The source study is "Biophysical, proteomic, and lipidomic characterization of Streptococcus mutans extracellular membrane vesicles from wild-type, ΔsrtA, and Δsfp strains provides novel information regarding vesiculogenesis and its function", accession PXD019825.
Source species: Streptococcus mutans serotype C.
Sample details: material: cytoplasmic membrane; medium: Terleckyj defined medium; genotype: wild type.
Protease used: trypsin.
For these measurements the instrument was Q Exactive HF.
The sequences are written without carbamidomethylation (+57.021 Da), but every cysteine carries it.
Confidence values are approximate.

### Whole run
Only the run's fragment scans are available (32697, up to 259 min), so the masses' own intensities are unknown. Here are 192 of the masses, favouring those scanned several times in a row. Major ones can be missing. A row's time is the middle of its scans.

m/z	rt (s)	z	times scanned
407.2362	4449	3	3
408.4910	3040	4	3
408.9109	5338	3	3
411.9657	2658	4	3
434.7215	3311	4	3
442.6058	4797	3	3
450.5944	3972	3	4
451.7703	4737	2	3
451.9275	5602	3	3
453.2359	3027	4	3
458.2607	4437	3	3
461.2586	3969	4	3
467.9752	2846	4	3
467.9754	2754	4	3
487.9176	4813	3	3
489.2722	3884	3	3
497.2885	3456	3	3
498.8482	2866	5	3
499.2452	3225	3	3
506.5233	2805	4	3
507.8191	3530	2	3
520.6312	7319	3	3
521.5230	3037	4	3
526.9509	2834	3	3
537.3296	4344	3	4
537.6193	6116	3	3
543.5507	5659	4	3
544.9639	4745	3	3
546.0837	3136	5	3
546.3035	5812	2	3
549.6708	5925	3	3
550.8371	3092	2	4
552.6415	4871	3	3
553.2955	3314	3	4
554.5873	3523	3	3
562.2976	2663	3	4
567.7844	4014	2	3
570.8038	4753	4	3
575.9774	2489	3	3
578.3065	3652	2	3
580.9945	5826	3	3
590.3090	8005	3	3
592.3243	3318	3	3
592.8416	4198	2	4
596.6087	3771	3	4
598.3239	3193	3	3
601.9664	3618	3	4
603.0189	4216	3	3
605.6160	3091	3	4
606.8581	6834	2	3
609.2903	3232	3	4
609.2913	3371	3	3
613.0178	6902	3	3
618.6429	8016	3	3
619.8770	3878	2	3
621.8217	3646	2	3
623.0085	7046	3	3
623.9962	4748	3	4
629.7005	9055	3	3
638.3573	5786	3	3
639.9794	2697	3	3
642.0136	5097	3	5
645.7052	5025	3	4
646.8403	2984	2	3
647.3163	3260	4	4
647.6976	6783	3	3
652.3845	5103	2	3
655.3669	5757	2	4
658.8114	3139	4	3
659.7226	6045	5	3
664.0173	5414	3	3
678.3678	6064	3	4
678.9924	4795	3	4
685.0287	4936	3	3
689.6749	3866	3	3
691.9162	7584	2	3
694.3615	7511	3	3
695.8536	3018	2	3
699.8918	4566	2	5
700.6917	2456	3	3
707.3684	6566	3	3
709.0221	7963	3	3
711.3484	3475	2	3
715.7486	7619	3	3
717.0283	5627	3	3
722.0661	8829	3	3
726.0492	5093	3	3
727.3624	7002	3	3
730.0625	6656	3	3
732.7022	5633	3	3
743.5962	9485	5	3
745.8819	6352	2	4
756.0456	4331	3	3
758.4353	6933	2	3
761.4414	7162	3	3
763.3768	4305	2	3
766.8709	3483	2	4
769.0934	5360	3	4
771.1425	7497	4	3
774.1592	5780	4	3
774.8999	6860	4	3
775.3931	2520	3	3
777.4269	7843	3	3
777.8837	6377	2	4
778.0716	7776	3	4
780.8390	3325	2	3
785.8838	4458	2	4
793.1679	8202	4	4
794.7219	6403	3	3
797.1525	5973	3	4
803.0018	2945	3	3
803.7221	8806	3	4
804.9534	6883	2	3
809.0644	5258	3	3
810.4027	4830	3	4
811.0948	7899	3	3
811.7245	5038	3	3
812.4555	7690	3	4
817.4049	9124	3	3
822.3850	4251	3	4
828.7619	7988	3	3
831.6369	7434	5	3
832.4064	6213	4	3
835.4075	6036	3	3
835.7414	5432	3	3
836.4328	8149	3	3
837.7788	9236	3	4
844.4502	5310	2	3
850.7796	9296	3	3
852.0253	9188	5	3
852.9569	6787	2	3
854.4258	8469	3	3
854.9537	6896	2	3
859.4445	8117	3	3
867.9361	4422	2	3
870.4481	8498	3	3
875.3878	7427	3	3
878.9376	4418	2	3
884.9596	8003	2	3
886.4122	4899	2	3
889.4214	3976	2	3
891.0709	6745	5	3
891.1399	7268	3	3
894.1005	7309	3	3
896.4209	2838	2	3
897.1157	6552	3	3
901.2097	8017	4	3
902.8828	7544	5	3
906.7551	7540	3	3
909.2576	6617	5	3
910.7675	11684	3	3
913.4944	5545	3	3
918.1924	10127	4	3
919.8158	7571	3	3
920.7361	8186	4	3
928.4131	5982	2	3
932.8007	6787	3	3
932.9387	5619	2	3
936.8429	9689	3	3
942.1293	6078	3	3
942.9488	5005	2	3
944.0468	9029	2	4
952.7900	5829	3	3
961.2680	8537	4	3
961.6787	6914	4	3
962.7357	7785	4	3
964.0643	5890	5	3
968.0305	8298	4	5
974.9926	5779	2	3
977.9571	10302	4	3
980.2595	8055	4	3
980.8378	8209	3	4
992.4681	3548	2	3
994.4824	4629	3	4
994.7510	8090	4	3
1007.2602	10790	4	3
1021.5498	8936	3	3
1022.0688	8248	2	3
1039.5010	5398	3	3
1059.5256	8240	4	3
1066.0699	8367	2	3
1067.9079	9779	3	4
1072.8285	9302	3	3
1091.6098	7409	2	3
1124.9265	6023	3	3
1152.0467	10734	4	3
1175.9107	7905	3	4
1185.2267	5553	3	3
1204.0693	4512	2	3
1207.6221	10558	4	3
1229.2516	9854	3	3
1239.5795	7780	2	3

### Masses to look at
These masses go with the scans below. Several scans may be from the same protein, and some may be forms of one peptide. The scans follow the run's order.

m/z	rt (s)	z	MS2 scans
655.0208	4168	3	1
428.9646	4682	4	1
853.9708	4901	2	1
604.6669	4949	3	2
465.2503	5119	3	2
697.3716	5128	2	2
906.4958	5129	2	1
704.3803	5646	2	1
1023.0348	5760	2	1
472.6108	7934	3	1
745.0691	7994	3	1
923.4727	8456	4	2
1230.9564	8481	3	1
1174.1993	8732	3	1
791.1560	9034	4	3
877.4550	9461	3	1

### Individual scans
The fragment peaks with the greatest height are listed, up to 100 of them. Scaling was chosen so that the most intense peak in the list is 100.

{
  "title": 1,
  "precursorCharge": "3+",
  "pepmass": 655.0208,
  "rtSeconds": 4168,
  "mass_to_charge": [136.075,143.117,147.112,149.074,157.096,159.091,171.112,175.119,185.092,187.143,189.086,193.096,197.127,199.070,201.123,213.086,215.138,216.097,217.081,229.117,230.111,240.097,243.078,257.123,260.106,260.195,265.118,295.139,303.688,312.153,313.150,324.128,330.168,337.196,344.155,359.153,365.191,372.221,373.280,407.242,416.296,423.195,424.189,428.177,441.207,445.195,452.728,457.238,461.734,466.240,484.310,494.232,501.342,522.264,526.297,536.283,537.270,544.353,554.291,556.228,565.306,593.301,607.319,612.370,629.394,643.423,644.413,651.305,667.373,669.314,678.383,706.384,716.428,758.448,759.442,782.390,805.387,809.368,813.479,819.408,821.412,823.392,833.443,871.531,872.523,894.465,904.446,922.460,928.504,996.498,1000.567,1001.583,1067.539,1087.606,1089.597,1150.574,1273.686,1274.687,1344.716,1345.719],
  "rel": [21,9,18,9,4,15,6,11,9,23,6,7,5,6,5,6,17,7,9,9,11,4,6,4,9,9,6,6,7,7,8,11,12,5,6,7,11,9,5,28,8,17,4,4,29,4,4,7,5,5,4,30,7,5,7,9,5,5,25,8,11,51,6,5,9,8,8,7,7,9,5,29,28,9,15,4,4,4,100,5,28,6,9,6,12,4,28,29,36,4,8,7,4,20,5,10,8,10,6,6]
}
Peak labels: 147.112: y1 +K, 260.195: y2 +I, 373.280: y3 +I, 187.143: y3(2+), 501.342: y4 +Q, 629.394: y5 +Q, 716.428: y6 +S, 813.479: y7 +P, 407.242: y7(2+), 928.504: y8 +D, 171.112: b2 +AV, 365.191: b4 +GH, 494.232: b5 +E, 593.301: b6 +V, 706.384: b7 +I, 821.412: b8 +D, 922.460: b9 +T, 461.734: b9(2+), 1150.574: b11 +LD, 484.310: y4-NH3, 612.370: y5-NH3, 904.446: b9-H2O, 452.728: b9-H2O(2+), 143.117: a2, 337.196: a4, 466.240: a5, 565.306: a6, 894.465: a9, 157.096: internal VG, 185.092: internal PS, 189.086: internal DT-CO, 197.127: internal TL-H2O, 199.070: internal DT-H2O, 201.123: internal EV-CO, 213.086: internal DP, 215.138: internal TL, 216.097: internal SQ, 217.081: internal DT, 229.117: internal EV, 257.123: internal QQ, 295.139: internal PSQ-H2O, 313.150: internal PSQ, 324.128: internal GHE, 344.155: internal SQQ, 423.195: internal VGHE, 428.177: internal DPSQ, 441.207: internal PSQQ, 457.238: internal SQQI, 554.291: internal PSQQI, 667.373: internal PSQQII
First choice: AVGHEVIDTLDPSQQIIK
Estimated probability: 99%
Protein: Signal recognition particle protein (ffh, Q54431)

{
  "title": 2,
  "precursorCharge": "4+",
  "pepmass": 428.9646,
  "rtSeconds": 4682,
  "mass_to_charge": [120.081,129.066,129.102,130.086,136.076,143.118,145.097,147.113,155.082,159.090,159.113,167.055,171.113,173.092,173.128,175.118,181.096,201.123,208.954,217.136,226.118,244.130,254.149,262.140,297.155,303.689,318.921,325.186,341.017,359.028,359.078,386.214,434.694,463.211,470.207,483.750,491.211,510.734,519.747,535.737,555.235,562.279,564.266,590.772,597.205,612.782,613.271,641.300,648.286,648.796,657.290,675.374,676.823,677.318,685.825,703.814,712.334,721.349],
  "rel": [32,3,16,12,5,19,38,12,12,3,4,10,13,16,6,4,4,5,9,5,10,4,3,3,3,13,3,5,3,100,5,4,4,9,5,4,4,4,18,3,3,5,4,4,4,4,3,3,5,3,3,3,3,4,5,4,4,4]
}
Peak labels: 147.113: y1 +K, 262.140: y2 +D, 463.211: y4 +NS, 562.279: y5 +V, 675.374: y6 +I, 564.266: y10(2+), 685.825: y13(2+) +ATA, 721.349: y14(2+) +A, 171.113: b2 +VA, 129.102: y1-H2O, 130.086: y1-NH3, 244.130: y2-H2O, 590.772: y11-H2O(2+), 641.300: y12-H2O(2+), 676.823: y13-H2O(2+), 677.318: y13-NH3(2+), 712.334: y14-H2O(2+), 254.149: b3-H2O, 325.186: b4-H2O, 143.118: a2
First choice: VATAATASVLDIVNSDK with a calcium ion in place of two protons (+37.947 Da); the site is not settled
Estimated probability: 90%
Protein: Large ribosomal subunit protein uL4 (rplD, A0AAX1K1J5)

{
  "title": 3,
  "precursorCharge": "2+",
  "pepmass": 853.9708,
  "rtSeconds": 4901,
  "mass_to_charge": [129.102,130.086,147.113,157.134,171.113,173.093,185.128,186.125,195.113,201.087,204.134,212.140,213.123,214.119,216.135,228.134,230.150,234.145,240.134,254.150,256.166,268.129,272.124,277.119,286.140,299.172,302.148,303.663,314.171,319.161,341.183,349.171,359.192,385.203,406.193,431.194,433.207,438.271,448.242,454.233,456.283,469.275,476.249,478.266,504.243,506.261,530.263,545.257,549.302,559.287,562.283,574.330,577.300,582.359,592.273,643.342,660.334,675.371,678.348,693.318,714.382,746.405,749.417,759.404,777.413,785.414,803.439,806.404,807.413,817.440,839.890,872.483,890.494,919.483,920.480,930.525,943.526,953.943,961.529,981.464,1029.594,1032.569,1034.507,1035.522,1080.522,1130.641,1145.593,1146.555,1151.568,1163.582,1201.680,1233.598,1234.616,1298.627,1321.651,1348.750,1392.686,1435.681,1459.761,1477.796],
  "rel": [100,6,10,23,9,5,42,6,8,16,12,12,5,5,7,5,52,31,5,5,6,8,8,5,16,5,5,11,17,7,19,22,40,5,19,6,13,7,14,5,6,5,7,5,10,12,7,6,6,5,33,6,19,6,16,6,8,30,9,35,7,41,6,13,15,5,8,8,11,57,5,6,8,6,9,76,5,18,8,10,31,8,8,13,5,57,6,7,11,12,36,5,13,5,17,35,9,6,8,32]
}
Peak labels: 147.113: y1 +K, 234.145: y2 +S, 349.171: y3 +D, 448.242: y4 +V, 562.283: y5 +N, 675.371: y6 +L, 746.405: y7 +A, 817.440: y8 +A, 930.525: y9 +L, 1029.594: y10 +V, 1130.641: y11 +T, 1201.680: y12 +A, 1348.750: y13 +F, 1477.796: y14 +E, 803.439: y15(2+) +K, 230.150: b2 +TK, 359.192: b3 +E, 506.261: b4 +F, 577.300: b5 +A, 678.348: b6 +T, 777.413: b7 +V, 890.494: b8 +L, 961.529: b9 +A, 1032.569: b10 +A, 129.102: y1-H2O, 130.086: y1-NH3, 216.135: y2-H2O, 545.257: y5-NH3, 212.140: b2-H2O, 213.123: b2-NH3, 341.183: b3-H2O, 559.287: b5-H2O, 660.334: b6-H2O, 759.404: b7-H2O, 872.483: b8-H2O, 943.526: b9-H2O, 478.266: a4, 549.302: a5, 749.417: a7, 173.093: internal AT, 186.125: internal NV-CO, 214.119: internal NV, 228.134: internal LN, 256.166: internal LAA, 277.119: internal EF, 299.172: internal ALN, 476.249: internal KEFA
First choice: TKEFATVLAALNVDSK
Estimated probability: 99%
Protein: Large ribosomal subunit protein uL4 (rplD, A0AAX1K1J5)
Apparently also in the isolation window: LAEASAQDLITWSDGK (2+), giving 185.128: b2, 204.134: y2, 314.171: b3, 319.161: y3, 406.193: y4, 592.273: y5, 693.318: y6, 806.404: y7, 919.483: y8

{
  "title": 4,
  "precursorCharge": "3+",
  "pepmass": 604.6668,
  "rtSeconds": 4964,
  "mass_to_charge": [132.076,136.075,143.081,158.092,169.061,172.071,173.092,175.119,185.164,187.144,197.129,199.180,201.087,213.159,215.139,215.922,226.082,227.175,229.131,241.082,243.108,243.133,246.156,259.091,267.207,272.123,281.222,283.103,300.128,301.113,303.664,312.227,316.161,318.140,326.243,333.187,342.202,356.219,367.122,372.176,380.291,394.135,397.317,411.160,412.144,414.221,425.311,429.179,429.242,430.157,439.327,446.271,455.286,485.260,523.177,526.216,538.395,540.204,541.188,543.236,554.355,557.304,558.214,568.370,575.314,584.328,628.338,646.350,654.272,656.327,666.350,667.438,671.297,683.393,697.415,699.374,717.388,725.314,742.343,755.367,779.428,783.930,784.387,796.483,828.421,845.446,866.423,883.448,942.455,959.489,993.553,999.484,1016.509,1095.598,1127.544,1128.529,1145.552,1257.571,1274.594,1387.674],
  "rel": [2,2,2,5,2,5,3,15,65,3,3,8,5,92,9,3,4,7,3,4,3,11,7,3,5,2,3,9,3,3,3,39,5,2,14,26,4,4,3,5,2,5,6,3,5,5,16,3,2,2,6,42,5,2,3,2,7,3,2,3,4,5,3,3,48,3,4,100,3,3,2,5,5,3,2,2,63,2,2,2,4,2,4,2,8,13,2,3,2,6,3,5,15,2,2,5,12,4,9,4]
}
Peak labels: 175.119: y1 +R, 246.156: y2 +A, 333.187: y3 +S, 446.271: y4 +L, 575.314: y5 +E, 646.350: y6 +A, 717.388: y7 +A, 845.446: y8 +Q, 959.489: y9 +N, 1016.509: y10 +G, 1145.552: y11 +E, 1274.594: y12 +E, 1387.674: y13 +L, 213.159: b2 +VL, 312.227: b3 +V, 425.311: b4 +I, 538.395: b5 +L, 667.438: b6 +E, 796.483: b7 +E, 1095.598: b10 +GNQ, 158.092: y1-NH3, 229.131: y2-NH3, 316.161: y3-NH3, 429.242: y4-NH3, 557.304: y5-H2O, 628.338: y6-H2O, 699.374: y7-H2O, 828.421: y8-NH3, 414.221: y8-H2O(2+), 942.455: y9-NH3, 999.484: y10-NH3, 1127.544: y11-H2O, 1128.529: y11-NH3, 1257.571: y12-NH3, 185.164: a2, 397.317: a4, 143.081: internal AA, 172.071: internal GN, 173.092: internal AE-CO, 199.180: internal IL-CO, 201.087: internal AE, 215.139: internal LE-CO, 227.175: internal IL, 241.082: internal EE-H2O, 243.108: internal NQ, 243.133: internal LE, 259.091: internal EE, 272.123: internal AAE, 283.103: internal EGN-H2O, 300.128: internal GNQ, 301.113: internal EGN, 326.243: internal LVI, 356.219: internal ILE, 372.176: internal LEE, 430.157: internal EEGN, 439.327: internal LVIL, 455.286: internal VILE, 485.260: internal ILEE
First choice: VLVILEEGNQAAELSAR
Estimated probability: 99%
Protein: Large ribosomal subunit protein uL4 (rplD, A0AAX1K1J5)

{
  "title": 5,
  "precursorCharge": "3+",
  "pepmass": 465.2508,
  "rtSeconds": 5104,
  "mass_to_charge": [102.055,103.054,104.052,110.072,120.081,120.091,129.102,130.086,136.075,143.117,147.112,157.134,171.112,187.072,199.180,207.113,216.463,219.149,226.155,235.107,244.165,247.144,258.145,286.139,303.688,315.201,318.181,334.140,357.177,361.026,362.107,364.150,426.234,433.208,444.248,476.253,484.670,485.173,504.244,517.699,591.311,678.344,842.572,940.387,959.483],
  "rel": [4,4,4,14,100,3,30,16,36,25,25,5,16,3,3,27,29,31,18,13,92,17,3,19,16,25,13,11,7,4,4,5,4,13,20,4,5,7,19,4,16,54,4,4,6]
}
Peak labels: 147.112: y1 +K, 244.165: y2 +P, 315.201: y3 +A, 444.248: y4 +E, 591.311: y5 +F, 678.344: y6 +S, 247.144: b2 +FV, 318.181: b3 +A, 129.102: y1-H2O, 130.086: y1-NH3, 226.155: y2-H2O, 426.234: y4-H2O, 959.483: y9-H2O, 219.149: a2, 143.117: internal VA-CO, 171.112: internal VA, 187.072: internal DA, 207.113: internal SF-CO, 235.107: internal SF, 286.139: internal AVD, 357.177: internal AVDA, 364.150: internal SFE, 102.055: immonium E, 120.081: immonium F
First choice: FVAVDALSFEAPK
Estimated probability: 99%
Protein: Large ribosomal subunit protein uL4 (rplD, A0AAX1K1J5)

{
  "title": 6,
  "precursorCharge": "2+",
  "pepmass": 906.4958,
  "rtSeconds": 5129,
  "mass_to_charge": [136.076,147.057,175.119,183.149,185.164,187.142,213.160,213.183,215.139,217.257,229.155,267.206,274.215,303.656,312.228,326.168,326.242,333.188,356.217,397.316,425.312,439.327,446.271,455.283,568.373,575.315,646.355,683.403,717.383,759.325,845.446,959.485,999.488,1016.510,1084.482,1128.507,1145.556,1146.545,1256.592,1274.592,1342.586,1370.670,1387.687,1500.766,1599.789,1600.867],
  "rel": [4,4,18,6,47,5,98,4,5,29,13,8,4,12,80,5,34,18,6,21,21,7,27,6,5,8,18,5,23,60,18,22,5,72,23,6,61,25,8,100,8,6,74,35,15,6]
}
The same neutral mass as scan 4, at another charge, but 3 min later. Shared peaks include scan 4's y6, y7, y8, y9, y10, y11, y12 and y13.
Peak labels: 175.119: y1 +R, 333.188: y3 +SA, 446.271: y4 +L, 575.315: y5 +E, 646.355: y6 +A, 717.383: y7 +A, 845.446: y8 +Q, 959.485: y9 +N, 1016.510: y10 +G, 1145.556: y11 +E, 1274.592: y12 +E, 1387.687: y13 +L, 1500.766: y14 +I, 213.160: b2 +VL, 312.228: b3 +V, 425.312: b4 +I, 999.488: y10-NH3, 1256.592: y12-H2O, 185.164: a2, 397.316: a4, 326.242: internal LVI, 356.217: internal ILE, 439.327: internal LVIL, 455.283: internal VILE
First choice: VLVILEEGNQAAELSAR
Estimated probability: 99%
Protein: Large ribosomal subunit protein uL4 (rplD, A0AAX1K1J5)

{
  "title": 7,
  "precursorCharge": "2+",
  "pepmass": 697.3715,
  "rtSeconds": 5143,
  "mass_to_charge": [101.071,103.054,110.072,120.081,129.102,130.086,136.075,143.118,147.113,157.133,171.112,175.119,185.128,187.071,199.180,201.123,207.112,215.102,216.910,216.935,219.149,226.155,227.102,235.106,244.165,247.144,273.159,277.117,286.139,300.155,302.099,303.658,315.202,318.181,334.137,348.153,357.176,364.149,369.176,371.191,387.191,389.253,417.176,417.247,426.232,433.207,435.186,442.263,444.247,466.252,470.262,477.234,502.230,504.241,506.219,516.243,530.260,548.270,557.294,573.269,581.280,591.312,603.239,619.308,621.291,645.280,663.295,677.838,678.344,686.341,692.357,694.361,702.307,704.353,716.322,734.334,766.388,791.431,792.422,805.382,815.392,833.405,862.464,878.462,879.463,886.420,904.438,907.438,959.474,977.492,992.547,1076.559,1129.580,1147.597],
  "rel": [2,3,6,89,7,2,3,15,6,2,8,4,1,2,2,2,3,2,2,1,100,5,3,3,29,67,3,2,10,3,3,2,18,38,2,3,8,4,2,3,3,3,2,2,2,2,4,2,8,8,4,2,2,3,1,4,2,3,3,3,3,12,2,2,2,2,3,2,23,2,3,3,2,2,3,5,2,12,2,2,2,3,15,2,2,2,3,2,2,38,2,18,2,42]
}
Same neutral mass as scan 5, in a different charge state. The peaks in common include that scan's b2, b3, y1, y2, y3, y4, y5 and y6.
Peak labels: 147.113: y1 +K, 244.165: y2 +P, 315.202: y3 +A, 444.247: y4 +E, 591.312: y5 +F, 678.344: y6 +S, 791.431: y7 +L, 862.464: y8 +A, 977.492: y9 +D, 1076.559: y10 +V, 1147.597: y11 +A, 247.144: b2 +FV, 318.181: b3 +A, 417.247: b4 +V, 129.102: y1-H2O, 130.086: y1-NH3, 226.155: y2-H2O, 426.232: y4-H2O, 959.474: y9-H2O, 1129.580: y11-H2O, 219.149: a2, 389.253: a4, 143.118: internal VA-CO, 157.133: internal AL-CO, 171.112: internal VA, 185.128: internal AL, 187.071: internal DA, 201.123: internal LS, 207.112: internal SF-CO, 215.102: internal VD, 235.106: internal SF, 277.117: internal FE, 286.139: internal AVD, 300.155: internal DAL, 348.153: internal FEA, 357.176: internal AVDA, 364.149: internal SFE, 435.186: internal SFEA, 477.234: internal LSFE, 120.081: immonium F
First choice: FVAVDALSFEAPK
Estimated probability: 99%
Protein: Large ribosomal subunit protein uL4 (rplD, A0AAX1K1J5)

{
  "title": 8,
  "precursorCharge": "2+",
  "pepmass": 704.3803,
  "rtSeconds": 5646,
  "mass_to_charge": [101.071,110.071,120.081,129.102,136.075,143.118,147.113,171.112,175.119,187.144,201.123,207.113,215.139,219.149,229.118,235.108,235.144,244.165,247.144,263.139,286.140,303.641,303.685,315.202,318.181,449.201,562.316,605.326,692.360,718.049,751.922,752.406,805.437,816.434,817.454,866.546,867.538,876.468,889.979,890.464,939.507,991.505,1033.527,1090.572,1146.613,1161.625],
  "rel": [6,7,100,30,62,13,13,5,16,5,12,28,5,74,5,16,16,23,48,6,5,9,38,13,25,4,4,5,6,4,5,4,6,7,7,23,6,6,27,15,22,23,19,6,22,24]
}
Relative to scan 5, this peptide measures about 14.02 Da heavier. The peaks in common include that scan's b2, b3, y1, y2 and y3. Shifted by that mass: scan 5's y5 to 605.326, y6 to 692.360.
Peak labels: 147.113: y1 +K, 244.165: y2 +P, 315.202: y3 +A, 605.326: y5 +FE[Methyl], 692.360: y6 +S, 805.437: y7 +L, 991.505: y9 +DA, 1090.572: y10 +V, 1161.625: y11 +A, 247.144: b2 +FV, 318.181: b3 +A, 129.102: y1-H2O, 219.149: a2, 143.118: internal VA-CO, 171.112: internal VA, 201.123: internal LS, 207.113: internal SF-CO, 235.108: internal SF, 286.140: internal AVD, 449.201: internal SFE[Methyl]A, 120.081: immonium F
First choice: FVAVDALSFE[Methyl]APK
Estimated probability: 90%
Protein: Large ribosomal subunit protein uL4 (rplD, A0AAX1K1J5)

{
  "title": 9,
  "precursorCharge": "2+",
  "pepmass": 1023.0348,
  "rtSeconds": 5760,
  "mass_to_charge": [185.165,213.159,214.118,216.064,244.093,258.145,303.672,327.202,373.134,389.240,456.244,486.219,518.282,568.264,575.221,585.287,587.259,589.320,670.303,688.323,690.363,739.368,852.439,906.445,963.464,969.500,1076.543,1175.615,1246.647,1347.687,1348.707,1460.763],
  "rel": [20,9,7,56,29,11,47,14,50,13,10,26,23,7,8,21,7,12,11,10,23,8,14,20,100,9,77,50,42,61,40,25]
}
Peak labels: 389.240: y3 +IEK, 518.282: y4 +E, 589.320: y5 +A, 690.363: y6 +T, 906.445: y8 +SE, 963.464: y9 +G, 1076.543: y10 +L, 1175.615: y11 +V, 1246.647: y12 +A, 1347.687: y13 +T, 1460.763: y14 +L, 213.159: b2 +IV, 327.202: b3 +N, 456.244: b4 +E, 585.287: b5 +E, 258.145: y2-H2O, 568.264: b5-NH3, 852.439: b8-H2O, 185.165: a2, 214.118: internal VN, 244.093: internal NE, 373.134: internal NEE, 486.219: internal NEEL
First choice: IVNEELTAVLGSETAEIEK
Estimated probability: 99%
Protein: Signal recognition particle protein (ffh, Q54431)

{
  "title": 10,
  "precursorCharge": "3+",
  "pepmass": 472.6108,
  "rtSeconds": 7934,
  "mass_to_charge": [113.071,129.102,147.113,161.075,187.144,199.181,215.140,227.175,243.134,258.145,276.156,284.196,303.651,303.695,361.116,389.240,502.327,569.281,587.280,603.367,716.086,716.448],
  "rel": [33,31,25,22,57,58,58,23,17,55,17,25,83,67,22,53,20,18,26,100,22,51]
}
Peak labels: 147.113: y1 +K, 276.156: y2 +E, 389.240: y3 +I, 502.327: y4 +L, 603.367: y5 +T, 716.448: y6 +L, 227.175: b2 +IL, 284.196: b3 +G, 587.280: b6 +MGD, 129.102: y1-H2O, 258.145: y2-H2O, 569.281: b6-H2O, 199.181: a2, 187.144: internal LT-CO, 215.140: internal LT, 243.134: internal IE, 361.116: internal GMGD
First choice: ILGMGDLLTLIEK
Estimated probability: 99%
Protein: Signal recognition particle protein (ffh, Q54431)

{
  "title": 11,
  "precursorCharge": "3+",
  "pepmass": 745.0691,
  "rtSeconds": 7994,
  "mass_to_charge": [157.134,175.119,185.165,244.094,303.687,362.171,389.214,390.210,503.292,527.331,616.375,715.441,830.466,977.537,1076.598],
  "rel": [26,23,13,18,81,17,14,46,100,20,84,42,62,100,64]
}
Peak labels: 175.119: y1 +R, 390.210: y3 +SQ, 503.292: y4 +I, 616.375: y5 +I, 715.441: y6 +V, 830.466: y7 +D, 977.537: y8 +F, 1076.598: y9 +V, 389.214: b4, 157.134: a2, 362.171: internal VFD
First choice: AIFGIEPNESVVFDVIISQR
Estimated probability: 90%
Protein: Large ribosomal subunit protein uL4 (rplD, A0AAX1K1J5)

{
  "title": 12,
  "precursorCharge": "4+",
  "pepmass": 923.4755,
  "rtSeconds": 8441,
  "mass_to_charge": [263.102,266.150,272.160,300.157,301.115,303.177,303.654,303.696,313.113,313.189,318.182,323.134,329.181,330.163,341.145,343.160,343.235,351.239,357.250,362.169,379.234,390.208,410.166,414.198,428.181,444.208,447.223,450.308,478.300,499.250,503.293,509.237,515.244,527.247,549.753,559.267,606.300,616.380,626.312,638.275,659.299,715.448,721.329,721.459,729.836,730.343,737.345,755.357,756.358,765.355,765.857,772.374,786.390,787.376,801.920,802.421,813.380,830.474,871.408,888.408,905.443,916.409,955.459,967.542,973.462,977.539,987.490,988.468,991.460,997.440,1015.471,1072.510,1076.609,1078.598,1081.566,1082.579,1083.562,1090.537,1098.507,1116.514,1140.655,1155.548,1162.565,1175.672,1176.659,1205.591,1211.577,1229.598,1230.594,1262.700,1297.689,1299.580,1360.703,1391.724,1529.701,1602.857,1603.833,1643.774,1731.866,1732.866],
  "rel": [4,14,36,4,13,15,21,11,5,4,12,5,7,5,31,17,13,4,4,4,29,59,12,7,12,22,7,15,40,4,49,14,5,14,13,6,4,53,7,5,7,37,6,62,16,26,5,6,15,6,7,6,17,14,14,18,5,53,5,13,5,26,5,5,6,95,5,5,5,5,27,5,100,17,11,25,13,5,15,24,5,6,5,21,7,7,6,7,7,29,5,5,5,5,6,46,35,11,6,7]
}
Against scan 11, the neutral mass is about 1457.69 Da heavier. Shared peaks include scan 11's y3, y4, y5, y6, y7, y8 and y9.
Peak labels: 303.177: y2 +QR, 390.208: y3 +S, 503.293: y4 +I, 616.380: y5 +I, 715.448: y6 +V, 830.474: y7 +D, 977.539: y8 +F, 1076.609: y9 +V, 1175.672: y10 +V, 1262.700: y11 +S, 1602.857: y14 +PNE, 801.920: y14(2+), 1731.866: y15 +E, 1081.566: y19(2+), 659.299: b6, 730.343: b7 +A, 916.409: b9 +GE, 1015.471: b10 +V, 1116.514: b11 +T, 1229.598: b12 +L, 729.836: b14(2+) +ND, 1529.701: b15 +A, 765.355: b15(2+), 997.440: b10-H2O, 1098.507: b11-H2O, 549.753: b11-H2O(2+), 1211.577: b12-H2O, 606.300: b12-H2O(2+), 721.329: b14-NH3(2+), 756.358: b15-H2O(2+), 813.380: b16-NH3(2+), 888.408: a9, 263.102: internal FD, 300.157: internal DAI, 301.115: internal NDA, 318.182: internal IFG, 323.134: internal EPN-H2O, 329.181: internal KEA, 330.163: internal EVT, 341.145: internal EPN, 343.160: internal LND, 362.169: internal VFD, 414.198: internal LNDA, 444.208: internal TLND, 447.223: internal DAIF, 527.247: internal PNESV, 626.312: internal PNESVV, 765.857: b15(2+) iso1, 802.421: y14(2+) iso1, 1230.594: b12 iso1, 1732.866: y15 iso1
First choice: DQTGKEAGEVTLNDAIFGIEPNESVVFDVIISQR
Estimated probability: 90%
Protein: Large ribosomal subunit protein uL4 (rplD, A0AAX1K1J5)

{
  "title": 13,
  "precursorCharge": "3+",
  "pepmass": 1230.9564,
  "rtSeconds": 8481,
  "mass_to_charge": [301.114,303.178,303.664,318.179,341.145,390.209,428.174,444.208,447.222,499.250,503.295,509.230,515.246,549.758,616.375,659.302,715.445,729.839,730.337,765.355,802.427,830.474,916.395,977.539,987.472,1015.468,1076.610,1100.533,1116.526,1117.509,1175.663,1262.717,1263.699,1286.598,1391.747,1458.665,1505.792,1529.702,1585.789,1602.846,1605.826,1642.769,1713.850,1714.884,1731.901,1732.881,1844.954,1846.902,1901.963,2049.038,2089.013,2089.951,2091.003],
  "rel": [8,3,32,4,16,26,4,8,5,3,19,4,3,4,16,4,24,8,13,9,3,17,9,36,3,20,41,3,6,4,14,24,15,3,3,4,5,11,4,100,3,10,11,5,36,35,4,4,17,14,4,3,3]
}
The same neutral mass as scan 12, in a different charge state. Shared peaks include that scan's y6, y7, y8, y9, y10, y11, y14 and y15.
Peak labels: 303.178: y2 +QR, 390.209: y3 +S, 503.295: y4 +I, 616.375: y5 +I, 715.445: y6 +V, 830.474: y7 +D, 977.539: y8 +F, 1076.610: y9 +V, 1175.663: y10 +V, 1262.717: y11 +S, 1391.747: y12 +E, 1505.792: y13 +N, 1602.846: y14 +P, 1731.901: y15 +E, 1844.954: y16 +I, 1901.963: y17 +G, 2049.038: y18 +F, 659.302: b6, 730.337: b7 +A, 916.395: b9 +GE, 1015.468: b10 +V, 1116.526: b11 +T, 1458.665: b14 +LND, 729.839: b14(2+), 1529.702: b15 +A, 765.355: b15(2+), 1642.769: b16 +I, 1846.902: b18 +FG, 2089.013: b20 +IE, 1713.850: y15-H2O, 1714.884: y15-NH3, 549.758: b11-H2O(2+), 1585.789: b30-H2O(2+), 987.472: a10, 301.114: internal NDA, 318.179: internal IFG, 341.145: internal EPN, 428.174: internal PNES, 444.208: internal TLND, 447.222: internal DAIF
First choice: DQTGKEAGEVTLNDAIFGIEPNESVVFDVIISQR
Estimated probability: 98%
Protein: Large ribosomal subunit protein uL4 (rplD, A0AAX1K1J5)

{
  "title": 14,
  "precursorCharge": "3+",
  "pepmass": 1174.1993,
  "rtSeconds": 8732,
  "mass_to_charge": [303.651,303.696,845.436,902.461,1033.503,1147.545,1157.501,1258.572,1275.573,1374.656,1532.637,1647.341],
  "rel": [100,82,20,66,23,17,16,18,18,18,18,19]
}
Peak labels: 845.436: y7, 902.461: y8 +G, 1033.503: y9 +M, 1147.545: y10 +N, 1374.656: y12 +VQ, 1532.637: b12, 1258.572: y11-NH3
First choice: M[Oxidation]RENSFDFNDFIEQLDQVQNMGPMEDILK picked at isotope +1
Estimated probability: 55%
Other possibilities: other - 45%
Protein: a variant or close relative of Signal recognition particle protein (ffh, Q54431), if the peptide is right

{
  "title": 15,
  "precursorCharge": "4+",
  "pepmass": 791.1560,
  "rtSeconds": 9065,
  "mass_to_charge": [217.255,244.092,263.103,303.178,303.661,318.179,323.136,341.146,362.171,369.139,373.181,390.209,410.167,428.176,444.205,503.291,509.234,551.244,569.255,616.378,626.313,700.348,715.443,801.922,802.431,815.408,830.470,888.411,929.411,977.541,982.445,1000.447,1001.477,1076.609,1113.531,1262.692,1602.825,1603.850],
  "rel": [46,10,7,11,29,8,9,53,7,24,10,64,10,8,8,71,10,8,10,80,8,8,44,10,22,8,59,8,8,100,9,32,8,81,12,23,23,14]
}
Against scan 13, the neutral mass is about 529.25 Da lighter. Recurring here: that scan's y4, y5, y6, y7, y8, y9, y11 and y14. Moved by the same mass: that scan's b14 to 929.411 (b9 here), b15 to 1000.447 (b10 here), b16 to 1113.531 (b11 here).
Peak labels: 303.178: y2 +QR, 390.209: y3 +S, 503.291: y4 +I, 616.378: y5 +I, 715.443: y6 +V, 830.470: y7 +D, 977.541: y8 +F, 1076.609: y9 +V, 1262.692: y11 +SV, 1602.825: y14 +PNE, 801.922: y14(2+), 700.348: b7, 929.411: b9 +ND, 1000.447: b10 +A, 1113.531: b11 +I, 373.181: y3-NH3, 369.139: b4-H2O, 569.255: b6-H2O, 982.445: b10-H2O, 244.092: internal NE, 263.103: internal FD, 318.179: internal IFG, 323.136: internal EPN-H2O, 341.146: internal EPN, 362.171: internal VFD, 428.176: internal PNES, 444.205: internal TLND, 626.313: internal PNESVV
First choice: EAGEVTLNDAIFGIEPNESVVFDVIISQR
Estimated probability: 99%
Protein: Large ribosomal subunit protein uL4 (rplD, A0AAX1K1J5)

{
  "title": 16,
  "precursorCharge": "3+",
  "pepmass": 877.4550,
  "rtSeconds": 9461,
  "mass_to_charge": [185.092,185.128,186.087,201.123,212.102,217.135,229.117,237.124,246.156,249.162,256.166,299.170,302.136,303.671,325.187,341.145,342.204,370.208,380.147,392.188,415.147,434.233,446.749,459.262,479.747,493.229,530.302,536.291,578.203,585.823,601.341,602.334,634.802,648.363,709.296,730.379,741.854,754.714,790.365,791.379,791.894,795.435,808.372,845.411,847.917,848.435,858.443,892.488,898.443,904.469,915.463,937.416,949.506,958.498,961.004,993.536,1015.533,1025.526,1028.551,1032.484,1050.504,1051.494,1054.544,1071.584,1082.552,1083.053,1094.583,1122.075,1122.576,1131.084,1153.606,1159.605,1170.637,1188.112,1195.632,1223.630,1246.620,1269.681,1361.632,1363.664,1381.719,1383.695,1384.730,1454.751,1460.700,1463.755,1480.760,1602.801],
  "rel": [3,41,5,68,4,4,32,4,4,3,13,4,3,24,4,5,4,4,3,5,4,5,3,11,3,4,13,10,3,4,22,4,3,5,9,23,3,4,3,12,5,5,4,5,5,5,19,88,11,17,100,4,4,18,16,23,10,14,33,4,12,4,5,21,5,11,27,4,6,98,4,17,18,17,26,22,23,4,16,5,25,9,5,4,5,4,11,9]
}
Peak labels: 246.156: y2 +AR, 459.262: y4 +NV, 530.302: y5 +A, 601.341: y6 +A, 730.379: y7 +E, 858.443: y8 +Q, 915.463: y9 +G, 1028.551: y10 +I, 1159.605: y11 +M, 1246.620: y12 +S, 1361.632: y13 +D, 1460.700: y14 +V, 1025.526: y19(2+), 1082.552: y20(2+) +N, 1131.084: y21(2+) +P, 1188.112: y22(2+) +N, 1223.630: y23(2+) +A, 185.128: b2 +AL, 256.166: b3 +A, 370.208: b4 +N, 845.411: b8, 958.498: b9 +L, 1071.584: b10 +L, 1170.637: b11 +V, 1384.730: b13 +VD, 1602.801: b15 +SM, 898.443: y9-NH3, 1122.075: y21-H2O(2+), 1122.576: y21-NH3(2+), 1054.544: b10-NH3, 1153.606: b11-NH3, 1454.751: b14-NH3, 186.087: internal AN, 212.102: internal NP, 299.170: internal LAN, 302.136: internal VDS, 1083.053: y20(2+) iso1
First choice: ALANPNEILLVVDSMIGQEAANVAR plus a sodium ion in place of a proton (+21.982 Da), site not determined
Estimated probability: 90%
Protein: Signal recognition particle protein (ffh, Q54431)

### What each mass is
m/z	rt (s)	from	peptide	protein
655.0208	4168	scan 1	AVGHEVIDTLDPSQQIIK	ffh
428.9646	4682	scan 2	VATAATASVLDIVNSDK with a calcium ion in place of two protons (+37.947 Da) (unlocalised)	rplD
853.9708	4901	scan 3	TKEFATVLAALNVDSK	rplD
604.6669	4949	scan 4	VLVILEEGNQAAELSAR	rplD
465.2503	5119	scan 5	FVAVDALSFEAPK	rplD
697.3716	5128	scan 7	FVAVDALSFEAPK	rplD
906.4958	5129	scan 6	VLVILEEGNQAAELSAR	rplD
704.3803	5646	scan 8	FVAVDALSFE[Methyl]APK	rplD
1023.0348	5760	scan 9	IVNEELTAVLGSETAEIEK	ffh
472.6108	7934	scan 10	ILGMGDLLTLIEK	ffh
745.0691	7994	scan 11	AIFGIEPNESVVFDVIISQR	rplD
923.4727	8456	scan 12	DQTGKEAGEVTLNDAIFGIEPNESVVFDVIISQR	rplD
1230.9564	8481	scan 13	DQTGKEAGEVTLNDAIFGIEPNESVVFDVIISQR	rplD
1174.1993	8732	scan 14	M[Oxidation]RENSFDFNDFIEQLDQVQNMGPMEDILK picked at isotope +1 (uncertain)	a variant or close relative of ffh, if the peptide is right
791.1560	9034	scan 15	EAGEVTLNDAIFGIEPNESVVFDVIISQR	rplD
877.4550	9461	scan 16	ALANPNEILLVVDSMIGQEAANVAR, carrying a sodium ion in place of a proton (+21.982 Da) at an undetermined site	ffh

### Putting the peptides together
- Scans 1, 9, 10 and 16: 4 peptides of Signal recognition particle protein (ffh, Q54431). These scans cover residues 60-96, 211-235 and 295-307 of its 516 residues. Scan 14 may belong here too.
- Scans 2, 3, 4, 5, 6, 7, 8, 11, 12, 13 and 15: 7 peptides of Large ribosomal subunit protein uL4 (rplD, A0AAX1K1J5). These scans cover residues 8-41, 123-168 and 175-191 of its 207 residues.